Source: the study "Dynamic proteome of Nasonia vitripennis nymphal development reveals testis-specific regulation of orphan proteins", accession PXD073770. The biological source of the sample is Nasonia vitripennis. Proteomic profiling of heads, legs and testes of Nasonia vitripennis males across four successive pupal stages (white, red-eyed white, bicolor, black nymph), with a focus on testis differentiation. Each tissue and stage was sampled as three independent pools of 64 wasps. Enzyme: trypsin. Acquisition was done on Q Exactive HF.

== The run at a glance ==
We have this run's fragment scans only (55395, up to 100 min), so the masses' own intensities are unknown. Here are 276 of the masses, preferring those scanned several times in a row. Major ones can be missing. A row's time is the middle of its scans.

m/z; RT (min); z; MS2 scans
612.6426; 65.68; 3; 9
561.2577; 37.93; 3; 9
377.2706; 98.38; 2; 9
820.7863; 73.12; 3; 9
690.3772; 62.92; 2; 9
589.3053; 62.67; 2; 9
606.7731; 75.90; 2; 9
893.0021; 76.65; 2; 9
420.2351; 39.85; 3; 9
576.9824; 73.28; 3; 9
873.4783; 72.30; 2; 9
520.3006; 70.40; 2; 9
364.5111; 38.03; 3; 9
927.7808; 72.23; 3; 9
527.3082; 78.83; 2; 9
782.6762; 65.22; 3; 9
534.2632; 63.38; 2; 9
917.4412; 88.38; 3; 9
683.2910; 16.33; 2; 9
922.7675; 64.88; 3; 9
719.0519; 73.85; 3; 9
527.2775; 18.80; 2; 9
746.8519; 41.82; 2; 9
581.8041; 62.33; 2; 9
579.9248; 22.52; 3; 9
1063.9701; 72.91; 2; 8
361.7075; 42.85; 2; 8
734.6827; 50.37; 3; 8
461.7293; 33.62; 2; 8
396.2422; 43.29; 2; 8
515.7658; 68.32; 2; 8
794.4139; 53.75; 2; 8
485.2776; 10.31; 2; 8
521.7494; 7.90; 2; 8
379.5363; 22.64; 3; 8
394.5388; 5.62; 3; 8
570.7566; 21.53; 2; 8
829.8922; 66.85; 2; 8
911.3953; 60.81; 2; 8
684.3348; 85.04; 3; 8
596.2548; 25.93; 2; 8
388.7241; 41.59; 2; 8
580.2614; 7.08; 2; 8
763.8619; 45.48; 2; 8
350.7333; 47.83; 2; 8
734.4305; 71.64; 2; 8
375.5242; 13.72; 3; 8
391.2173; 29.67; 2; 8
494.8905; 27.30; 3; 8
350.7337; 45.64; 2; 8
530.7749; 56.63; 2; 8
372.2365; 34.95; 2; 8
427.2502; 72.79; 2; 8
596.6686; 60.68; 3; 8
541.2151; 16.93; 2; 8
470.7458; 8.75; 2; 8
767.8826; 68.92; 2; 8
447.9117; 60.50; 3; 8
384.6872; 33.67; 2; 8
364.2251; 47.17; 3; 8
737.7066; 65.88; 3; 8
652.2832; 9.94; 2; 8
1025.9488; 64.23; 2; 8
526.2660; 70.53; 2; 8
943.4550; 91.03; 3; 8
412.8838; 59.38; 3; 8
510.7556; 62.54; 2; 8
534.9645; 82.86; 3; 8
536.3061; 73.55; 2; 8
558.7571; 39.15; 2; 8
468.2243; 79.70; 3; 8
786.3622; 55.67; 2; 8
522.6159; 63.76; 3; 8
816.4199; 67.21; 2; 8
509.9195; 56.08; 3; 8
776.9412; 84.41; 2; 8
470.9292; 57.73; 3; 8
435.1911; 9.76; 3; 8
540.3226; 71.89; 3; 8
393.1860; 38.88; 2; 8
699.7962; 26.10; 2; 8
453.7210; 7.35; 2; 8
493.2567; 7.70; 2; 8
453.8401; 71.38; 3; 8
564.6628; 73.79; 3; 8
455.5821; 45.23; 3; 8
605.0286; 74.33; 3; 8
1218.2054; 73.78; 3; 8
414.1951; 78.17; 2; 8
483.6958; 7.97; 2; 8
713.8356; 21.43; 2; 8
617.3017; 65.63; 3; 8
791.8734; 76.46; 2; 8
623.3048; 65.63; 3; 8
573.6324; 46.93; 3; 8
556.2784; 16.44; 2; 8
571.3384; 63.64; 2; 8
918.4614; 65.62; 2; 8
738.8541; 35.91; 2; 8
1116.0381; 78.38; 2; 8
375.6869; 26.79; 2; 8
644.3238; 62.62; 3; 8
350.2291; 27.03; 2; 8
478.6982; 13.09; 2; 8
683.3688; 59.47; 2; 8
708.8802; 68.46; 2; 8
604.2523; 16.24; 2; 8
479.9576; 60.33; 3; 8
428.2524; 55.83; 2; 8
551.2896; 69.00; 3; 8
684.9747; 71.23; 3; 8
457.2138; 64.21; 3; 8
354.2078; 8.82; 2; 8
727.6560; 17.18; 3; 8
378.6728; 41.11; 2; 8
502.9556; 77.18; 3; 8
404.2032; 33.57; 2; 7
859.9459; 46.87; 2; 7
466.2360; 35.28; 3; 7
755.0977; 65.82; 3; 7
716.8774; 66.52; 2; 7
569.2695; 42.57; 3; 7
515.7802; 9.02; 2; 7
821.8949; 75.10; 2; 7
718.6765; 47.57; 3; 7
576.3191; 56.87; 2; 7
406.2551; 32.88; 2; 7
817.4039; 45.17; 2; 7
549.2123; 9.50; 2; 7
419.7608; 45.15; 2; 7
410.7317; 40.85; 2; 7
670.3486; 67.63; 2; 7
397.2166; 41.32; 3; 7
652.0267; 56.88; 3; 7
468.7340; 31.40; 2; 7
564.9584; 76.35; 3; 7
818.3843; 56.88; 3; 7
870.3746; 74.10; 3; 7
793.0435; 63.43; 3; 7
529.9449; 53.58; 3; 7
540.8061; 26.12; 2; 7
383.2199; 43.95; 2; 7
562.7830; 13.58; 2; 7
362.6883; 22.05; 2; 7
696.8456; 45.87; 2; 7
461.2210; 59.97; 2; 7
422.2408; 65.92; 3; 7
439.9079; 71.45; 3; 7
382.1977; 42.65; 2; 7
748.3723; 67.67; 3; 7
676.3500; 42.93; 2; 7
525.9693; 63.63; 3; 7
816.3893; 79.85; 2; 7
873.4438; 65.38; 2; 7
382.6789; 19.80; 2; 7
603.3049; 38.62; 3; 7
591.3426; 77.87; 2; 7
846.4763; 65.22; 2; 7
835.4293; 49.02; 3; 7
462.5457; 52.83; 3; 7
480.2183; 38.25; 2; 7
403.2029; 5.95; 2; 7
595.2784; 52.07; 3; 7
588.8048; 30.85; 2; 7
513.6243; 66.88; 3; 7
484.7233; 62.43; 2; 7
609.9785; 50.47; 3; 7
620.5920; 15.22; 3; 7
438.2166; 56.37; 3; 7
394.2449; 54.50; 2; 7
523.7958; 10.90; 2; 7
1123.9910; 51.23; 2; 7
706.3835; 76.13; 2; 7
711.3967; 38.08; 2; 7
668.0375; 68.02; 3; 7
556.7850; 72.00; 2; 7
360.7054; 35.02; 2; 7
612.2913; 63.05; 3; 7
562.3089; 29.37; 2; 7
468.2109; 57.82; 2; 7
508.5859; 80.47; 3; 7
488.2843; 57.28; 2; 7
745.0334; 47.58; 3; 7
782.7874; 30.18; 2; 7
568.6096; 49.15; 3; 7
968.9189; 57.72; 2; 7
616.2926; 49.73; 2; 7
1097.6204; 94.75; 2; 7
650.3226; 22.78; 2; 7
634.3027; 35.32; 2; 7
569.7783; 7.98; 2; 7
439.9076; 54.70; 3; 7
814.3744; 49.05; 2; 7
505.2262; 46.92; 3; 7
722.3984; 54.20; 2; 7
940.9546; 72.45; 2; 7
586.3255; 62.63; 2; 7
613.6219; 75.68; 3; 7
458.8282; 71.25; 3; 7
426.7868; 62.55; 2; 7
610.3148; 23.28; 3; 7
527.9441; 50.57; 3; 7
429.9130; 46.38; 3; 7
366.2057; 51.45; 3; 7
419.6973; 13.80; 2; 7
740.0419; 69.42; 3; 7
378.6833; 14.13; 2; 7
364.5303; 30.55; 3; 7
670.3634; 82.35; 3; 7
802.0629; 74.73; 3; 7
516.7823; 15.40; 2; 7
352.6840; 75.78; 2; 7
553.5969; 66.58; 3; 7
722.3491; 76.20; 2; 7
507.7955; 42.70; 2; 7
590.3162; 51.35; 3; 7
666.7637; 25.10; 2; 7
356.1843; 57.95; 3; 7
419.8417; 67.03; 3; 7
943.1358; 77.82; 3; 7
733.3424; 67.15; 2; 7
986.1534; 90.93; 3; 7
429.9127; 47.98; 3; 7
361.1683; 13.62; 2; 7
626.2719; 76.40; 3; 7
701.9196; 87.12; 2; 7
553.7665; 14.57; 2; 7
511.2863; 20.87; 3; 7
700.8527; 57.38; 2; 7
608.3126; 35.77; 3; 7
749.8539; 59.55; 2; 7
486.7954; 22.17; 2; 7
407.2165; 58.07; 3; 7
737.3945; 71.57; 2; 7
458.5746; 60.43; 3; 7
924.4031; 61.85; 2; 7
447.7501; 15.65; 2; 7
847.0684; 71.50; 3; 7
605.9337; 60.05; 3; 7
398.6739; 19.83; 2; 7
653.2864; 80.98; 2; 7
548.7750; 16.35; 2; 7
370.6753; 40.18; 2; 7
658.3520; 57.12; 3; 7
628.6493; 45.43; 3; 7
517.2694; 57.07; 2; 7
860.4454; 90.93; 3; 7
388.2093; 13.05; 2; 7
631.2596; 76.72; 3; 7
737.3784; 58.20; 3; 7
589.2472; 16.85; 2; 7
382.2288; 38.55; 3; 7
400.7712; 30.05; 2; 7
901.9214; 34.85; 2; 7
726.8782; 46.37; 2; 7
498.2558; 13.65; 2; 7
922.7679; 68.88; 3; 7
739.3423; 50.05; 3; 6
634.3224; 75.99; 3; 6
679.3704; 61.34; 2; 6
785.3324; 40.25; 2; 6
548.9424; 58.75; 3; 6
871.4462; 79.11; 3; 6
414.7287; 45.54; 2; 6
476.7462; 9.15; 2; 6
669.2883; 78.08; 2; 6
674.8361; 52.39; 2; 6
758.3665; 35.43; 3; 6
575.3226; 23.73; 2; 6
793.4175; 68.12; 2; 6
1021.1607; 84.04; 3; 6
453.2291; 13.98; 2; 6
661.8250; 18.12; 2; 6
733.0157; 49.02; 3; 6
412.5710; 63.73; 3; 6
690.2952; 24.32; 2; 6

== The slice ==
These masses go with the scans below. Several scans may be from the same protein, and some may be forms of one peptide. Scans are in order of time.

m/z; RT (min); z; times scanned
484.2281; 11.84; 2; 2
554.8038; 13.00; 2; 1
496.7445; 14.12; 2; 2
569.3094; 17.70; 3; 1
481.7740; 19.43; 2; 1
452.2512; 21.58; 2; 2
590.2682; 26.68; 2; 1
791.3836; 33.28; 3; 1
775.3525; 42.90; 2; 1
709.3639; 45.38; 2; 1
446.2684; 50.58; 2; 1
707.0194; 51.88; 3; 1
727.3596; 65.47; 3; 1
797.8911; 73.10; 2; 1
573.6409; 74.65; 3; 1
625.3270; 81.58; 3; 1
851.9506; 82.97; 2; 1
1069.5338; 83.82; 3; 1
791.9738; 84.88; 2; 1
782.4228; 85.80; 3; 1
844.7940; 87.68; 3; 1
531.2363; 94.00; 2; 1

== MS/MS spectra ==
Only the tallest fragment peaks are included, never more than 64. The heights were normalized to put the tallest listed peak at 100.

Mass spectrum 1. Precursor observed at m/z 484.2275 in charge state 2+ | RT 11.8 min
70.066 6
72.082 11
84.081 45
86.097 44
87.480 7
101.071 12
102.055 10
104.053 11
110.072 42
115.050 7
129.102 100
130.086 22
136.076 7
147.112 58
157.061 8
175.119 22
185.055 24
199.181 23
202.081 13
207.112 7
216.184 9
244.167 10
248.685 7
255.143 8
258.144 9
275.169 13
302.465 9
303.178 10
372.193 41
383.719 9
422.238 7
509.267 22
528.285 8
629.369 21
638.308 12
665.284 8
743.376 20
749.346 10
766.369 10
Best candidate: SNQESFQK - 99%
From: Dihydrolipoyllysine-residue succinyltransferase component of 2-oxoglutarate dehydrogenase complex, mitochondrial (100120735, A0A7M7G6E5)
Matched peaks: y(1) at 147.112 | y(2) at 275.169 | y(3) at 422.238 | y(4) at 509.267 | y(5) at 638.308 | y(6) at 766.369 | b(2) at 202.081 | y(1)-18 at 129.102 | y(1)-17 at 130.086 | y(2)-17 at 258.144 | y(6)-17 at 749.346 | b(2)-17 at 185.055 | imm. K-17 at 84.081 | imm. Q at 101.071 | imm. E at 102.055

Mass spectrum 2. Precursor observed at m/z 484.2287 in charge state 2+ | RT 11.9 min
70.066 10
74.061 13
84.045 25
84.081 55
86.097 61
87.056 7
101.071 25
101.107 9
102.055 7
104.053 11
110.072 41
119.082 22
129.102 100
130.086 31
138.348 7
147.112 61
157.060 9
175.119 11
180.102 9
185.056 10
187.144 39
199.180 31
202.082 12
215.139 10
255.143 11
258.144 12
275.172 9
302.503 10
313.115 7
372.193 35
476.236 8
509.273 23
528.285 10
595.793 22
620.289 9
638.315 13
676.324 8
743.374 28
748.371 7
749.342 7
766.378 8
Same precursor as scan 1 and at about the same time. Shared peaks include scan 1's b(2), y(1), y(2), y(4), y(5) and y(6).
Best candidate: SNQESFQK - 99%
From: Dihydrolipoyllysine-residue succinyltransferase component of 2-oxoglutarate dehydrogenase complex, mitochondrial (100120735, A0A7M7G6E5)
Matched peaks: y(1) at 147.112 | y(2) at 275.172 | y(4) at 509.273 | y(4)^2+ at 255.143 | y(5) at 638.315 | y(6) at 766.378 | b(2) at 202.082 | y(1)-18 at 129.102 | y(1)-17 at 130.086 | y(2)-17 at 258.144 | y(6)-18 at 748.371 | y(6)-17 at 749.342 | b(2)-17 at 185.056 | b(3)-17 at 313.115 | imm. E-18 at 84.045 | imm. K-17 at 84.081 | imm. N at 87.056 | imm. Q at 101.071 | imm. K at 101.107 | imm. E at 102.055

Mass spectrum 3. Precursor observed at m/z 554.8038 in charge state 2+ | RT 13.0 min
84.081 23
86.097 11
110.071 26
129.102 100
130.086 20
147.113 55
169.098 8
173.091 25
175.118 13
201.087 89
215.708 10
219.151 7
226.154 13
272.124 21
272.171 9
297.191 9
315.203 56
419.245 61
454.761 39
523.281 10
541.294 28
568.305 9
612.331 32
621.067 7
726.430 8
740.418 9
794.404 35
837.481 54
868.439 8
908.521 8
Best candidate: AEAPKAPEPAK - 99%
From: Dihydrolipoyllysine-residue succinyltransferase component of 2-oxoglutarate dehydrogenase complex, mitochondrial (100120735, A0A7M7G6E5)
Matched peaks: y(1) at 147.113 | y(3) at 315.203 | y(5) at 541.294 | y(6) at 612.331 | y(7) at 740.418 | y(8) at 837.481 | y(8)^2+ at 419.245 | y(9) at 908.521 | y(9)^2+ at 454.761 | b(2) at 201.087 | b(3) at 272.124 | b(6) at 568.305 | b(8) at 794.404 | y(1)-18 at 129.102 | y(1)-17 at 130.086 | y(3)-18 at 297.191 | y(5)-18 at 523.281 | a(2) at 173.091 | internal AP at 169.098 | internal PK at 226.154 | imm. K-17 at 84.081

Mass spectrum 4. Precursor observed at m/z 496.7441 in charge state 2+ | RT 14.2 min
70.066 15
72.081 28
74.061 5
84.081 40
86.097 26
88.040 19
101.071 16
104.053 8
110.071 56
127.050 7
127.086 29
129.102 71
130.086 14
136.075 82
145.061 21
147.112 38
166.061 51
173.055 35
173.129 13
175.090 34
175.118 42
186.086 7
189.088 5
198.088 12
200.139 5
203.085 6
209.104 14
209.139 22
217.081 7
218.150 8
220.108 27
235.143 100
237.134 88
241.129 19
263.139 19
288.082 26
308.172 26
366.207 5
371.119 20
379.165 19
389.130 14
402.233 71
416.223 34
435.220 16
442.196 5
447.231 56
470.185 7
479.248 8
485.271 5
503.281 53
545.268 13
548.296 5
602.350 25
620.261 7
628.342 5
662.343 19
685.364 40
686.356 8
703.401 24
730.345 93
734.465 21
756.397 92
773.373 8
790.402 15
Best candidate: DGDTVTPGTK with an M+2 precursor - 99%
From: Dihydrolipoyllysine-residue succinyltransferase component of 2-oxoglutarate dehydrogenase complex, mitochondrial (100120735, A0A7M7G6E5)
Matched peaks: y(1) at 147.112 | y(4) at 402.233 | y(5) at 503.281 | y(6) at 602.350 | y(7) at 703.401 | b(2) at 173.055 | b(3) at 288.082 | b(4) at 389.130 | y(1)-18 at 129.102 | y(1)-17 at 130.086 | y(5)-18 at 485.271 | b(4)-18 at 371.119 | b(5)-18 at 470.185 | a(1) at 88.040 | a(2) at 145.061 | imm. P at 70.066 | imm. V at 72.081 | imm. T at 74.061 | imm. K-17 at 84.081

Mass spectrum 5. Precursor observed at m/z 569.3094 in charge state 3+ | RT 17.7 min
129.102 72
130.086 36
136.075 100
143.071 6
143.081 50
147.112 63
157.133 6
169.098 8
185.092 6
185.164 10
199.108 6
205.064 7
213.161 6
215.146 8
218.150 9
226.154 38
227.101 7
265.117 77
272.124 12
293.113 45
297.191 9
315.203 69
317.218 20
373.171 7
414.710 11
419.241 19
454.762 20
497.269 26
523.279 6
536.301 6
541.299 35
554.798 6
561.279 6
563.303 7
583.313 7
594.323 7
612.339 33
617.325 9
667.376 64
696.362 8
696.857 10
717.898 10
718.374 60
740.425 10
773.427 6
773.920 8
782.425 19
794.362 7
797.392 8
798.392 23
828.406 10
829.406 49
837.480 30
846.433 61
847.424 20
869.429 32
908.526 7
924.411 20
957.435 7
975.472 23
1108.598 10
Relative to scan 3, the neutral mass is about 597.31 Da heavier. The peaks in common include scan 3's y(3), y(5), y(6), y(7), y(8), y(8)^2+, y(9) and y(9)^2+. Moved by the same mass: scan 3's b(2) to 798.392 (b(8) here), b(3) to 869.429 (b(9) here).
Best candidate: AAETPKAEAPKAPEPAK - 99%
From: Dihydrolipoyllysine-residue succinyltransferase component of 2-oxoglutarate dehydrogenase complex, mitochondrial (100120735, A0A7M7G6E5)
Matched peaks: y(1) at 147.112 | y(2) at 218.150 | y(3) at 315.203 | y(5) at 541.299 | y(6) at 612.339 | y(7) at 740.425 | y(8) at 837.480 | y(8)^2+ at 419.241 | y(9) at 908.526 | y(9)^2+ at 454.762 | y(11) at 1108.598 | y(11)^2+ at 554.798 | y(13)^2+ at 667.376 | y(14)^2+ at 717.898 | y(15)^2+ at 782.425 | b(2) at 143.081 | b(3) at 272.124 | b(4) at 373.171 | b(8) at 798.392 | b(9) at 869.429 | b(12)^2+ at 583.313 | b(14)^2+ at 696.362 | y(1)-18 at 129.102 | y(1)-17 at 130.086 | y(3)-18 at 297.191 | y(5)-18 at 523.279 | y(6)-18 at 594.323 | y(15)-18^2+ at 773.427 | precursor-18^3+ at 563.303 | internal AP at 169.098 | internal TP at 199.108 | internal PK at 226.154 | internal PE at 227.101 | internal PKAEA at 497.269 | b(14)^2+ isotope at 696.857
Looks chimeric with: YEQTNGEGLK, charge 2, m/z 569.77; its peaks: b(2) at 293.113 | y(3) at 317.218 | y(6) at 617.325 | y(7) at 718.374 | y(8) at 846.433 | y(9) at 975.472

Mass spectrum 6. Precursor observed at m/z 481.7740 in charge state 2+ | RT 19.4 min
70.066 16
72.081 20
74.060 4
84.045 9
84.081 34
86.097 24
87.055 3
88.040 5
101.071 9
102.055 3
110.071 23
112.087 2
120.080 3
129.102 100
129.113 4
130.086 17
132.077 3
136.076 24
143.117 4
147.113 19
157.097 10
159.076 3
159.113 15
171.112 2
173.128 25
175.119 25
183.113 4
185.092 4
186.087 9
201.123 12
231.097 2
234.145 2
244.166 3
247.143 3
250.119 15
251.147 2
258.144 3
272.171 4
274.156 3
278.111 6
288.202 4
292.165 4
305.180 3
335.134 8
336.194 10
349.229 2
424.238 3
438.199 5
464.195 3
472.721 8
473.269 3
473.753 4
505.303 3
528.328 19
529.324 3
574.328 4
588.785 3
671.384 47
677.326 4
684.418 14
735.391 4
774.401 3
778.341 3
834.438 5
Best candidate: KYPTLANR - 95%
From: dynamin GTPase (A0A7M7QNC8)
Matched peaks: y(1) at 175.119 | y(5) at 574.328 | y(6) at 671.384 | y(6)^2+ at 336.194 | y(7) at 834.438 | b(2) at 292.165 | b(2)-18 at 274.156 | imm. P at 70.066 | imm. T at 74.060 | imm. K-17 at 84.081 | imm. L/I at 86.097 | imm. N at 87.055 | imm. R-17 at 112.087 | imm. R at 129.113 | imm. Y at 136.076

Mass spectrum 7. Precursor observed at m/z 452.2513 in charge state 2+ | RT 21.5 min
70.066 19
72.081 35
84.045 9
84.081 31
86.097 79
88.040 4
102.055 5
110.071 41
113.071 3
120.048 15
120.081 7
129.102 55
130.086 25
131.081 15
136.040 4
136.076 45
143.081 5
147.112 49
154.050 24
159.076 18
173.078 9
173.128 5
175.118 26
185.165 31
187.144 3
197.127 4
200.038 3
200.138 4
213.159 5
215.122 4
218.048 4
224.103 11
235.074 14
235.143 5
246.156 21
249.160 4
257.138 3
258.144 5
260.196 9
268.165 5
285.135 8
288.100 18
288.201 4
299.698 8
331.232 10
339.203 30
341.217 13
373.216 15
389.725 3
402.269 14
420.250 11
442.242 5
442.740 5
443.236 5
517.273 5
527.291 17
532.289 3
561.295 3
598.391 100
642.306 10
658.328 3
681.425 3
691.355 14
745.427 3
Best candidate: ASM(ox)PVAAIK - 99%
From: Dihydrolipoyllysine-residue succinyltransferase component of 2-oxoglutarate dehydrogenase complex, mitochondrial (100120735, A0A7M7G6E5)
Matched peaks: y(1) at 147.112 | y(2) at 260.196 | y(3) at 331.232 | y(4) at 402.269 | y(6) at 598.391 | y(6)^2+ at 299.698 | y(7) at 745.427 | y(7)^2+ at 373.216 | b(2) at 159.076 | y(1)-18 at 129.102 | y(1)-17 at 130.086 | y(7)-64 at 681.425 | y(7)-64^2+ at 341.217 | b(3)-18 at 288.100 | a(2) at 131.081 | precursor-64^2+ at 420.250 | internal AA at 143.081 | internal PV at 197.127 | internal SM(ox) at 235.074 | internal PVA at 268.165 | internal PVAA at 339.203 | imm. P at 70.066 | imm. V at 72.081 | imm. K-17 at 84.081 | imm. L/I at 86.097

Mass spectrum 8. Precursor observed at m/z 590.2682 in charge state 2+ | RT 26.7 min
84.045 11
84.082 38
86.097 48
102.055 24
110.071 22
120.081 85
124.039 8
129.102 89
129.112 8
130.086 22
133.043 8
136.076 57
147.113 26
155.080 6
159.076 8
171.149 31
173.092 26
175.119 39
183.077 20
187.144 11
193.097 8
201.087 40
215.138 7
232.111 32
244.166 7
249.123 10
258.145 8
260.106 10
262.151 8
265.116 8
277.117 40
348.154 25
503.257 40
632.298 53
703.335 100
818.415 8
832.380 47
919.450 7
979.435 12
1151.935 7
Best candidate: EAFEAEAQER - 99%
From: Uncharacterized protein (A0A7M7LM53)
Matched peaks: y(1) at 175.119 | y(4) at 503.257 | y(5) at 632.298 | y(6) at 703.335 | y(7) at 832.380 | y(8) at 979.435 | b(2) at 201.087 | b(3) at 348.154 | b(2)-18 at 183.077 | a(1) at 102.055 | a(2) at 173.092 | internal FE-28 at 249.123 | internal FE at 277.117 | imm. E-18 at 84.045 | imm. F at 120.081 | imm. R at 129.112

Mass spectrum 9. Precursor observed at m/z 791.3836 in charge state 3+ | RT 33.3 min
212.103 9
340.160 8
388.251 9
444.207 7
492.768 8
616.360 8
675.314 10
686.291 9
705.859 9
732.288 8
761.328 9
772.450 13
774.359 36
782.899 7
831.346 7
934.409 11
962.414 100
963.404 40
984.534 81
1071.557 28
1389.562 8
Best candidate: TRDETASSNPNQSPDGVVELQK - 90%
From: dynamin GTPase (A0A7M7QNC8)
Matched peaks: y(3) at 388.251 | y(5) at 616.360 | y(7) at 772.450 | y(9) at 984.534 | y(9)^2+ at 492.768 | y(10) at 1071.557 | y(13)^2+ at 705.859 | b(7) at 761.328 | b(9) at 962.414 | b(8)-17 at 831.346 | b(13)-17^2+ at 686.291 | a(9) at 934.409 | internal NP at 212.103 | internal PNQ at 340.160

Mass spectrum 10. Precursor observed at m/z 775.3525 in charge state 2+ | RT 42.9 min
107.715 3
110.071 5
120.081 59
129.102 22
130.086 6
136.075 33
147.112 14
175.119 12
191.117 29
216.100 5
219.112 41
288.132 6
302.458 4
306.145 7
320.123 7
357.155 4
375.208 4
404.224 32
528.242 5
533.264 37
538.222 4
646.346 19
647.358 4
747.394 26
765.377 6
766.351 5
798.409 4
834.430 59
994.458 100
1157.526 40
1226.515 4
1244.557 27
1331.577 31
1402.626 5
Best candidate: FASSYC(cam)STIEGTAR - 99%
From: dynamin GTPase (A0A7M7QNC8)
Matched peaks: y(1) at 175.119 | y(4) at 404.224 | y(5) at 533.264 | y(6) at 646.346 | y(7) at 747.394 | y(8) at 834.430 | y(9) at 994.458 | y(10) at 1157.526 | y(11) at 1244.557 | y(12) at 1331.577 | y(13) at 1402.626 | b(2) at 219.112 | b(3) at 306.145 | b(3)-18 at 288.132 | b(5)-18 at 538.222 | a(2) at 191.117 | precursor-18^2+ at 766.351 | imm. F at 120.081 | imm. Y at 136.075

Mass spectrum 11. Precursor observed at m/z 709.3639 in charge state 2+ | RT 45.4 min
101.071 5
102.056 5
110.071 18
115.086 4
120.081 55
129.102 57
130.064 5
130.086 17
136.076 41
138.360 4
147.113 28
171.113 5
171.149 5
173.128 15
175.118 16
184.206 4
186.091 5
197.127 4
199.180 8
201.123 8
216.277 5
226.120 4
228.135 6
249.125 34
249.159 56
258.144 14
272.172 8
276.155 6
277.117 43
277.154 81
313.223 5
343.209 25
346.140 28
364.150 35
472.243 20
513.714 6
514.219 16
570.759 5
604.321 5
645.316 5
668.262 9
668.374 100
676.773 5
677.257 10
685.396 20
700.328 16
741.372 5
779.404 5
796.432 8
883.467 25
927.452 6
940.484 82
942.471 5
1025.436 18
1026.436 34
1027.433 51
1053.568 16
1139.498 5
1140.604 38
Best candidate: no peptide assigned

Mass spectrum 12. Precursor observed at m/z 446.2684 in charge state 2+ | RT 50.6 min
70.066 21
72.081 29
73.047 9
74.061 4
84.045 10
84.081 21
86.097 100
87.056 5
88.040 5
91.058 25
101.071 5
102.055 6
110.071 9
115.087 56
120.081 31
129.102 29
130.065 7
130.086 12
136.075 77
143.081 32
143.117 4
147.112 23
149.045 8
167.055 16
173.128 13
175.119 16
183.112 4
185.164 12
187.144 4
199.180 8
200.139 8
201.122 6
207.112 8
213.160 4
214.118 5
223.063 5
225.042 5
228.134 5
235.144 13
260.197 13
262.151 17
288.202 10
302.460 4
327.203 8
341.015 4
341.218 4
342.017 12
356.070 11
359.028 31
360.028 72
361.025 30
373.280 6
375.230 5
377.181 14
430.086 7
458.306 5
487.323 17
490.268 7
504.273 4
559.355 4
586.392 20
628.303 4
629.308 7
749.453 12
Best candidate: AAYVNLLK - 99%
From: Uncharacterized protein (A0A7M7LM53)
Matched peaks: y(1) at 147.112 | y(2) at 260.197 | y(3) at 373.280 | y(4) at 487.323 | y(5) at 586.392 | y(6) at 749.453 | y(6)^2+ at 375.230 | b(2) at 143.081 | y(1)-18 at 129.102 | y(1)-17 at 130.086 | a(2) at 115.087 | internal NL-28 at 200.139 | internal VN at 214.118 | internal NL at 228.134 | internal VNL at 327.203 | internal NLL at 341.218 | internal YVN at 377.181 | internal YVNL at 490.268 | imm. V at 72.081 | imm. K-17 at 84.081 | imm. L/I at 86.097 | imm. N at 87.056 | imm. Y at 136.075

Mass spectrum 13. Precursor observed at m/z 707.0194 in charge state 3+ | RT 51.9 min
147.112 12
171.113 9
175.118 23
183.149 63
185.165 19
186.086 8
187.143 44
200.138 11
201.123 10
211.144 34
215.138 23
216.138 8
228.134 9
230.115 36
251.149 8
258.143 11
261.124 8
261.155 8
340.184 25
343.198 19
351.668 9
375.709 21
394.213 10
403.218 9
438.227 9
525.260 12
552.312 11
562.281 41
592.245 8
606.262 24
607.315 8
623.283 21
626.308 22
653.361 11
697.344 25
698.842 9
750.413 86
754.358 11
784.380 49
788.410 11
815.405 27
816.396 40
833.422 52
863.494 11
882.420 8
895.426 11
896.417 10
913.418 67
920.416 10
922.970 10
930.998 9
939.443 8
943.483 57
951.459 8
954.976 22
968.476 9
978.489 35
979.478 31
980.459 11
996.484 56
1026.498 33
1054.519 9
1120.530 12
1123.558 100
Best candidate: QVGHNSPLYPLESATSYQK - 99%
From: Uncharacterized protein (A0A7M7LM53)
Matched peaks: y(1) at 147.112 | y(3) at 438.227 | y(4) at 525.260 | y(5) at 626.308 | y(6) at 697.344 | y(7) at 784.380 | y(8) at 913.418 | y(9) at 1026.498 | y(10) at 1123.558 | y(10)^2+ at 562.281 | b(2) at 228.134 | b(6) at 623.283 | b(8) at 833.422 | b(9) at 996.484 | y(2)-17 at 258.143 | b(6)-17 at 606.262 | b(7)-18^2+ at 351.668 | b(8)-18 at 815.405 | b(8)-17 at 816.396 | b(9)-18 at 978.489 | a(2) at 200.138 | internal PL-28 at 183.149 | internal PL at 211.144 | internal PLE at 340.184

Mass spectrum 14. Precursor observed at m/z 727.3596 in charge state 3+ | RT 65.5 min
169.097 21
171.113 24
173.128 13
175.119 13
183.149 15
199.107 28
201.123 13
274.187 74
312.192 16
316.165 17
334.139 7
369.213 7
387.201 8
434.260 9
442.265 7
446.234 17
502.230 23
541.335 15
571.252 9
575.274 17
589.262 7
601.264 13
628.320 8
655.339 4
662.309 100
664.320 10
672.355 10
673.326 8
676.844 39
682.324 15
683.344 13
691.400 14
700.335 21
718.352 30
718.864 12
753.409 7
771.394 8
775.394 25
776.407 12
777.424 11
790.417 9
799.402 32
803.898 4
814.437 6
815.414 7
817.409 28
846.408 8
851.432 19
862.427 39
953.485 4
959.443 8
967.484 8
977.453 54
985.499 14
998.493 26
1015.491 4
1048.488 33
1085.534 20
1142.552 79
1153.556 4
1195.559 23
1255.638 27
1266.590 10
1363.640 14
Best candidate: EM(ox)KDVVVPAFADSISEGDVR - 99%
From: Dihydrolipoyllysine-residue succinyltransferase component of 2-oxoglutarate dehydrogenase complex, mitochondrial (100120735, A0A7M7G6E5)
Matched peaks: y(1) at 175.119 | y(2) at 274.187 | y(4) at 446.234 | y(5) at 575.274 | y(6) at 662.309 | y(7) at 775.394 | y(8) at 862.427 | y(9) at 977.453 | y(10) at 1048.488 | y(11) at 1195.559 | y(12) at 1266.590 | y(13) at 1363.640 | y(13)^2+ at 682.324 | b(7) at 817.409 | b(9) at 985.499 | y(9)-18 at 959.443 | y(13)-18^2+ at 673.326 | b(5)-18 at 601.264 | b(6)-18 at 700.335 | b(7)-64 at 753.409 | b(7)-18 at 799.402 | b(9)-18 at 967.484 | internal PA at 169.097 | internal SI-28 at 173.128 | internal SI at 201.123 | internal PAF at 316.165 | internal FAD at 334.139 | internal PAFA at 387.201 | internal KDVV at 442.265 | internal PAFAD at 502.230 | internal PAFADS at 589.262

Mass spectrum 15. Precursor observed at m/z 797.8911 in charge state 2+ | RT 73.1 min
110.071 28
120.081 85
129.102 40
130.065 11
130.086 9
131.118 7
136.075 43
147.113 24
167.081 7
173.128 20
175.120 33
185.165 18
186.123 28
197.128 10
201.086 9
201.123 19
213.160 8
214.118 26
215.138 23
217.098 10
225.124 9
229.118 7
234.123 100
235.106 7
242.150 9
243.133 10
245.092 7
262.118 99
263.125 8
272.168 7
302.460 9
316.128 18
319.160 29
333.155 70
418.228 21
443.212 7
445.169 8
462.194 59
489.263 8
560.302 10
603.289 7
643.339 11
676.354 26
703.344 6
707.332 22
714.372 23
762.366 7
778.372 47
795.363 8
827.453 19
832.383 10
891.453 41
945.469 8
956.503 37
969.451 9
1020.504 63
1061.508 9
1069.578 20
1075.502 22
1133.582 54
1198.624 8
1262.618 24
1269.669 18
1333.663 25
Best candidate: NFAEIEIAM(ox)AAVGDK - 99%
From: Dihydrolipoyllysine-residue succinyltransferase component of 2-oxoglutarate dehydrogenase complex, mitochondrial (100120735, A0A7M7G6E5)
Matched peaks: y(1) at 147.113 | y(3) at 319.160 | y(4) at 418.228 | y(5) at 489.263 | y(6) at 560.302 | y(7) at 707.332 | y(8) at 778.372 | y(9) at 891.453 | y(10) at 1020.504 | y(11) at 1133.582 | y(12) at 1262.618 | b(2) at 262.118 | b(3) at 333.155 | b(4) at 462.194 | b(13) at 1333.663 | y(1)-18 at 129.102 | y(1)-17 at 130.086 | y(7)-64 at 643.339 | y(8)-64 at 714.372 | y(9)-64 at 827.453 | y(10)-64 at 956.503 | y(11)-64 at 1069.578 | y(12)-64 at 1198.624 | y(13)-64 at 1269.669 | b(2)-17 at 245.092 | b(3)-17 at 316.128 | b(4)-17 at 445.169 | a(2) at 234.123 | internal AE at 201.086 | internal EI-28 at 215.138 | internal EI-18 at 225.124 | internal AAV at 242.150 | internal EI at 243.133 | internal AEIE at 443.212 | imm. F at 120.081

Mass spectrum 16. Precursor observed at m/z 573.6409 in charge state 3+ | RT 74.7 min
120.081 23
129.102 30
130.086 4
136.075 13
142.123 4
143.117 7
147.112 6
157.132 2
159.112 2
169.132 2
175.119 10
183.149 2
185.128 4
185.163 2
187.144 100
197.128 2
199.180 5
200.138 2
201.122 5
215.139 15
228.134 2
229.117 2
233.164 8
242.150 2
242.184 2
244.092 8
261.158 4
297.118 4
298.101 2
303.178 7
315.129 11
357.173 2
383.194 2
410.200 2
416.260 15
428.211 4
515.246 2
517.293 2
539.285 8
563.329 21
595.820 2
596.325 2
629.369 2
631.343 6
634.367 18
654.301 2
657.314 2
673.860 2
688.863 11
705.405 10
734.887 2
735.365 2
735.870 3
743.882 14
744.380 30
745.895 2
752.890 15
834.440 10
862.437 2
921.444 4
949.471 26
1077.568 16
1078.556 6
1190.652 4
Best candidate: TIQDALKDEAAFLQR - 99%
From: dynamin GTPase (A0A7M7QNC8)
Matched peaks: y(1) at 175.119 | y(2) at 303.178 | y(3) at 416.260 | y(4) at 563.329 | y(5) at 634.367 | y(6) at 705.405 | y(7) at 834.440 | y(8) at 949.471 | y(9) at 1077.568 | y(9)^2+ at 539.285 | y(10) at 1190.652 | y(11)^2+ at 631.343 | y(12)^2+ at 688.863 | y(13)^2+ at 752.890 | b(2) at 215.139 | y(13)-18^2+ at 743.882 | y(13)-17^2+ at 744.380 | b(2)-18 at 197.128 | a(2) at 187.144 | internal AL-28 at 157.132 | internal AL at 185.128 | internal FL-28 at 233.164 | internal IQ at 242.150 | internal LK at 242.184 | internal QD at 244.092 | internal FL at 261.158 | internal QDA at 315.129 | internal IQDA at 428.211 | imm. F at 120.081

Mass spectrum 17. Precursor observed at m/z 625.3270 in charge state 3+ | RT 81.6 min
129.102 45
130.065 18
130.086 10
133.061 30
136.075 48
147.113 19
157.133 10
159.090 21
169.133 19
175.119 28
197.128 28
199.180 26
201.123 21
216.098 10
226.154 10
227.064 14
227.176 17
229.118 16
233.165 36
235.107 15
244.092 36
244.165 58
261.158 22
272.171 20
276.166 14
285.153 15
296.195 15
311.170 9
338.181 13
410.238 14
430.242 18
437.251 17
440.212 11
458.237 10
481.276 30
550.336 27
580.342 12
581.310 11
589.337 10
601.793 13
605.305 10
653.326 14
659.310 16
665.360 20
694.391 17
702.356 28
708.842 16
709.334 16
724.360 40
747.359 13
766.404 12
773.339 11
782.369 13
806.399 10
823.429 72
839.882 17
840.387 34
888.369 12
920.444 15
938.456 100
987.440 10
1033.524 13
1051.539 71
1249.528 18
Best candidate: DQPVVNAVIDGTDIVYR - 99%
From: Dihydrolipoyllysine-residue succinyltransferase component of 2-oxoglutarate dehydrogenase complex, mitochondrial (100120735, A0A7M7G6E5)
Matched peaks: y(1) at 175.119 | y(2) at 338.181 | y(3) at 437.251 | y(4) at 550.336 | y(5) at 665.360 | y(6) at 766.404 | y(8) at 938.456 | b(2) at 244.092 | b(4) at 440.212 | b(6) at 653.326 | b(7) at 724.360 | b(8) at 823.429 | b(10) at 1051.539 | y(8)-18 at 920.444 | b(2)-17 at 227.064 | b(8)-17 at 806.399 | b(10)-18 at 1033.524 | a(2) at 216.098 | internal PV-28 at 169.133 | internal PV at 197.128 | internal ID-28 at 201.123 | internal ID at 229.118 | internal VNA at 285.153 | internal PVV at 296.195 | internal PVVN at 410.238 | internal PVVNA at 481.276 | internal PVVNAV at 580.342 | imm. Y at 136.075

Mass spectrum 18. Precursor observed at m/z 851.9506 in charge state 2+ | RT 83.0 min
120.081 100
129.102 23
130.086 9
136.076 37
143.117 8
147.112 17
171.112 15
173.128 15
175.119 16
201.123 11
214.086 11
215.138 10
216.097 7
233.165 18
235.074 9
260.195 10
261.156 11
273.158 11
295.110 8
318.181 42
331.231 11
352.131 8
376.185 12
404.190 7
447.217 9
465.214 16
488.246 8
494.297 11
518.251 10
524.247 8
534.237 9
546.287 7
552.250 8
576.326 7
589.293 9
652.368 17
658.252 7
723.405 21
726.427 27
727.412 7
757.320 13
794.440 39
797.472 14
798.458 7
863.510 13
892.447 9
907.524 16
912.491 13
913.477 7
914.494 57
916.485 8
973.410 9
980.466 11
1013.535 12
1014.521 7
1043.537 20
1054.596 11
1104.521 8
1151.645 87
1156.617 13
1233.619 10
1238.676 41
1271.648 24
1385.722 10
Best candidate: LGFM(ox)SPFIAASAYALK - 99%
From: Dihydrolipoyllysine-residue succinyltransferase component of 2-oxoglutarate dehydrogenase complex, mitochondrial (100120735, A0A7M7G6E5)
Matched peaks: y(1) at 147.112 | y(2) at 260.195 | y(3) at 331.231 | y(4) at 494.297 | y(6) at 652.368 | y(7) at 723.405 | y(8) at 794.440 | y(9) at 907.524 | y(10) at 1054.596 | y(11) at 1151.645 | y(11)^2+ at 576.326 | y(12) at 1238.676 | y(13) at 1385.722 | b(2) at 171.112 | b(3) at 318.181 | b(4) at 465.214 | b(5) at 552.250 | y(1)-18 at 129.102 | y(1)-17 at 130.086 | b(5)-64 at 488.246 | b(5)-18 at 534.237 | b(9)-64 at 916.485 | a(2) at 143.117 | internal M(ox)S at 235.074 | internal FM(ox) at 295.110 | internal GFM(ox) at 352.131 | imm. F at 120.081 | imm. Y at 136.076
Looks chimeric with: AVFIDLEPTVVDEVR, charge 2, m/z 851.45; its peaks: y(1) at 175.119 | y(8) at 914.494 | y(9) at 1043.537 | y(10) at 1156.617 | y(11) at 1271.648

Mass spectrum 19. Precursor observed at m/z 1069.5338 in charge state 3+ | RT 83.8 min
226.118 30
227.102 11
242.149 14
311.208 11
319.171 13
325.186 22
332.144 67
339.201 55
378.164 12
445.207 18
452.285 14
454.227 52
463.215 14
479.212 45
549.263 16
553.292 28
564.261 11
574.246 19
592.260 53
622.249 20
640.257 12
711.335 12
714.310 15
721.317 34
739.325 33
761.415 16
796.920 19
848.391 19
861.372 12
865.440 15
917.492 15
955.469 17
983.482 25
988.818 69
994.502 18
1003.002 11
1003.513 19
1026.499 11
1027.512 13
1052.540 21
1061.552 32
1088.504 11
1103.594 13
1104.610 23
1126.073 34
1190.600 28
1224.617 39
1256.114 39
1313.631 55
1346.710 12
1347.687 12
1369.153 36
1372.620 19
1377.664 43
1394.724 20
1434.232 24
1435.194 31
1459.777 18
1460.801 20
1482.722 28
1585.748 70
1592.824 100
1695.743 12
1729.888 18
Best candidate: unknown

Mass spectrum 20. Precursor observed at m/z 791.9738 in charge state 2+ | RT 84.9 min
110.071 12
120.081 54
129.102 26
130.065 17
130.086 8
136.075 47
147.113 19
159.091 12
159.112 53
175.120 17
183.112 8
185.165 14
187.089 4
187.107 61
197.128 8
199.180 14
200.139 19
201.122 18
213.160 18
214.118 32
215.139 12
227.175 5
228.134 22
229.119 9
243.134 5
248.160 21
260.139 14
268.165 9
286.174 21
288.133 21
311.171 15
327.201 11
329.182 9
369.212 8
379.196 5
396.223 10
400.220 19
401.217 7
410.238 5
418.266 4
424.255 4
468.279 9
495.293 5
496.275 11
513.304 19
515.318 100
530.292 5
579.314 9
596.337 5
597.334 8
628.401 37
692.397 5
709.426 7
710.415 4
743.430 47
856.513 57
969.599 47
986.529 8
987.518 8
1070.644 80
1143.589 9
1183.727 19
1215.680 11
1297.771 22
Best candidate: SVVNLTLIDLPGITK - 99%
From: dynamin GTPase (A0A7M7QNC8)
Matched peaks: y(1) at 147.113 | y(2) at 248.160 | y(4) at 418.266 | y(5) at 515.318 | y(6) at 628.401 | y(7) at 743.430 | y(8) at 856.513 | y(9) at 969.599 | y(10) at 1070.644 | y(11) at 1183.727 | y(12) at 1297.771 | b(2) at 187.107 | b(3) at 286.174 | b(4) at 400.220 | b(5) at 513.304 | y(1)-18 at 129.102 | y(1)-17 at 130.086 | b(3)-18 at 268.165 | b(5)-18 at 495.293 | b(5)-17 at 496.275 | b(6)-18 at 596.337 | b(7)-18 at 709.426 | a(2) at 159.112 | internal LT-18 at 197.128 | internal LI-28 at 199.180 | internal NL-28 at 200.139 | internal ID-28 at 201.122 | internal VN at 214.118 | internal LT at 215.139 | internal LI at 227.175 | internal NL at 228.134 | internal ID at 229.119 | internal NLT-18 at 311.171 | internal VNL at 327.201 | internal NLT at 329.182 | internal PGIT at 369.212

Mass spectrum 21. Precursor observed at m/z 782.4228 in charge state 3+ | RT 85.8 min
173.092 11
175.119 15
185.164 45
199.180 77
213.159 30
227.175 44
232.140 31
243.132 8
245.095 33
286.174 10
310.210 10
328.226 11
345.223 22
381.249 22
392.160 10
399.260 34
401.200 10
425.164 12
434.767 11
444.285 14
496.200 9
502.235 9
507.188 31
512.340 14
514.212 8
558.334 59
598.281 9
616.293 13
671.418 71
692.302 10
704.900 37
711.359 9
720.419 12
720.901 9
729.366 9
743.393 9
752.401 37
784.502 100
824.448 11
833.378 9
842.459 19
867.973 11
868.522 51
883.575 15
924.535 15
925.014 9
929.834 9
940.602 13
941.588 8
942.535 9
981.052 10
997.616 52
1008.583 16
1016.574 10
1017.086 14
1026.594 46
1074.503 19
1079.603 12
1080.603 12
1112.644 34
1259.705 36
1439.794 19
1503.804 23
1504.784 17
Best candidate: IITAIDSQPM(ox)FDGGVLINVLGR - 99%
From: NTF2-related export protein (100114665, A0A7M7LJ06)
Matched peaks: y(1) at 175.119 | y(2) at 232.140 | y(3) at 345.223 | y(4) at 444.285 | y(5) at 558.334 | y(6) at 671.418 | y(7) at 784.502 | y(8) at 883.575 | y(9) at 940.602 | y(10) at 997.616 | y(11) at 1112.644 | y(12) at 1259.705 | y(14) at 1503.804 | y(14)^2+ at 752.401 | b(2) at 227.175 | b(3) at 328.226 | b(4) at 399.260 | b(5) at 512.340 | b(8) at 842.459 | y(14)-64 at 1439.794 | y(14)-18^2+ at 743.393 | b(3)-18 at 310.210 | b(4)-18 at 381.249 | b(8)-18 at 824.448 | a(2) at 199.180 | internal TA at 173.092 | internal VL-28 at 185.164 | internal VL at 213.159 | internal PM(ox) at 245.095 | internal ITA at 286.174 | internal PM(ox)F at 392.160 | internal TAID at 401.200 | internal PM(ox)FD at 507.188

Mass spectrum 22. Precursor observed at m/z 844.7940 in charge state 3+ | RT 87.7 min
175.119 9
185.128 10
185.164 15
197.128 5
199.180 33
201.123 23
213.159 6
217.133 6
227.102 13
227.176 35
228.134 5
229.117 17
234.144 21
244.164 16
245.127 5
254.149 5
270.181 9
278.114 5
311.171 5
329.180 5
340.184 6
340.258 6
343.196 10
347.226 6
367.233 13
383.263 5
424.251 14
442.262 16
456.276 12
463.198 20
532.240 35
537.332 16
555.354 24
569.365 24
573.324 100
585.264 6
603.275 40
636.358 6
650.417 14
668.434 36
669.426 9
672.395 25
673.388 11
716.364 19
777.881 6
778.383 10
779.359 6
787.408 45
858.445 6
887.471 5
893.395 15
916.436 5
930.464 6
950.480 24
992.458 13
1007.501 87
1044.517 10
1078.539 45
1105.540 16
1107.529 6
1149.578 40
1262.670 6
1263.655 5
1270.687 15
Best candidate: LILSAAVPASFEAIAAGYDVPEISK - 99%
From: Uncharacterized protein (A0A7M7LM53)
Matched peaks: y(2) at 234.144 | y(3) at 347.226 | y(5) at 573.324 | y(6) at 672.395 | y(7) at 787.408 | y(8) at 950.480 | y(9) at 1007.501 | y(10) at 1078.539 | y(11) at 1149.578 | y(12) at 1262.670 | b(2) at 227.176 | b(3) at 340.258 | b(6) at 569.365 | b(7) at 668.434 | b(13) at 1270.687 | y(21)-18^2+ at 1044.517 | b(7)-18 at 650.417 | a(2) at 199.180 | internal AI at 185.128 | internal VP at 197.128 | internal LS at 201.123 | internal PE at 227.102 | internal SAAV at 329.180 | internal PEI at 340.184 | internal LSAA at 343.196 | internal PASFE at 532.240 | internal PASFEA at 603.275

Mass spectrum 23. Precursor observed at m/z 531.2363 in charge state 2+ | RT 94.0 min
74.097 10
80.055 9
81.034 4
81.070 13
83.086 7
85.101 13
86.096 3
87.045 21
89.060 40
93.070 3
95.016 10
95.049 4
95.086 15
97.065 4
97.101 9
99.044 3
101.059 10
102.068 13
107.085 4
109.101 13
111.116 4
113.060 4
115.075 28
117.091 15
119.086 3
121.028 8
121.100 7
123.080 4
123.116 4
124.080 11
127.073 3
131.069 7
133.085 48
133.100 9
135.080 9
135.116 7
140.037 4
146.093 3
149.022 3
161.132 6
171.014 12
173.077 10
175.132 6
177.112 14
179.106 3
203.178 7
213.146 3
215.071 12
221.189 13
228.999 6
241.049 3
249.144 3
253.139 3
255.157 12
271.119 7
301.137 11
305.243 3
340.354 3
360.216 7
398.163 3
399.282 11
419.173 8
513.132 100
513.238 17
Best candidate: no confident match

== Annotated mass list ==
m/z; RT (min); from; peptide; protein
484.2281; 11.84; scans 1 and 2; SNQESFQK; Dihydrolipoyllysine-residue succinyltransferase component of 2-oxoglutarate dehydrogenase complex, mitochondrial (A0A7M7G6E5)
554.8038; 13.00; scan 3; AEAPKAPEPAK; Dihydrolipoyllysine-residue succinyltransferase component of 2-oxoglutarate dehydrogenase complex, mitochondrial (A0A7M7G6E5)
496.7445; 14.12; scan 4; DGDTVTPGTK with an M+2 precursor; Dihydrolipoyllysine-residue succinyltransferase component of 2-oxoglutarate dehydrogenase complex, mitochondrial (A0A7M7G6E5)
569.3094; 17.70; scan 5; AAETPKAEAPKAPEPAK; Dihydrolipoyllysine-residue succinyltransferase component of 2-oxoglutarate dehydrogenase complex, mitochondrial (A0A7M7G6E5)
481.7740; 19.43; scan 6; KYPTLANR; dynamin GTPase (A0A7M7QNC8)
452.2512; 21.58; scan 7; ASM(ox)PVAAIK; Dihydrolipoyllysine-residue succinyltransferase component of 2-oxoglutarate dehydrogenase complex, mitochondrial (A0A7M7G6E5)
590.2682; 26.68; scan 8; EAFEAEAQER; Uncharacterized protein (A0A7M7LM53)
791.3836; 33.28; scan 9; TRDETASSNPNQSPDGVVELQK; dynamin GTPase (A0A7M7QNC8)
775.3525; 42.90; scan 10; FASSYC(cam)STIEGTAR; dynamin GTPase (A0A7M7QNC8)
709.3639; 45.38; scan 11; unassigned; -
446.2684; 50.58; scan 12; AAYVNLLK; Uncharacterized protein (A0A7M7LM53)
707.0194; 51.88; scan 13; QVGHNSPLYPLESATSYQK; Uncharacterized protein (A0A7M7LM53)
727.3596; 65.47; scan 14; EM(ox)KDVVVPAFADSISEGDVR; Dihydrolipoyllysine-residue succinyltransferase component of 2-oxoglutarate dehydrogenase complex, mitochondrial (A0A7M7G6E5)
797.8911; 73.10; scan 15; NFAEIEIAM(ox)AAVGDK; Dihydrolipoyllysine-residue succinyltransferase component of 2-oxoglutarate dehydrogenase complex, mitochondrial (A0A7M7G6E5)
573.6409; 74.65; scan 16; TIQDALKDEAAFLQR; dynamin GTPase (A0A7M7QNC8)
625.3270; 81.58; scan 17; DQPVVNAVIDGTDIVYR; Dihydrolipoyllysine-residue succinyltransferase component of 2-oxoglutarate dehydrogenase complex, mitochondrial (A0A7M7G6E5)
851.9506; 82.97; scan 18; LGFM(ox)SPFIAASAYALK; Dihydrolipoyllysine-residue succinyltransferase component of 2-oxoglutarate dehydrogenase complex, mitochondrial (A0A7M7G6E5)
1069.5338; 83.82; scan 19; unassigned; -
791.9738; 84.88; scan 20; SVVNLTLIDLPGITK; dynamin GTPase (A0A7M7QNC8)
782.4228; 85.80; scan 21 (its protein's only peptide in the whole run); IITAIDSQPM(ox)FDGGVLINVLGR; NTF2-related export protein (A0A7M7LJ06) (rests on one peptide)
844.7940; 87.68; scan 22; LILSAAVPASFEAIAAGYDVPEISK; Uncharacterized protein (A0A7M7LM53)
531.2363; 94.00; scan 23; unassigned; -

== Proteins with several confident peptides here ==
- Scans 1, 2, 3, 4, 5, 7, 14, 15, 17 and 18: 9 peptides of Dihydrolipoyllysine-residue succinyltransferase component of 2-oxoglutarate dehydrogenase complex, mitochondrial (100120735, A0A7M7G6E5). These scans cover residues 77-96, 138-147, 164-180, 219-227, 297-304, 310-342 and 369-383 of its 483 residues.
- Scans 6, 9, 10, 16 and 20: 5 peptides of dynamin GTPase (A0A7M7QNC8). These scans cover residues 138-152, 257-279, 340-353 and 596-617 of its 739 residues.
- Scans 8, 12, 13 and 22: 4 peptides of Uncharacterized protein (A0A7M7LM53). These scans cover residues 228-237, 644-651, 669-693 and 712-730 of its 973 residues.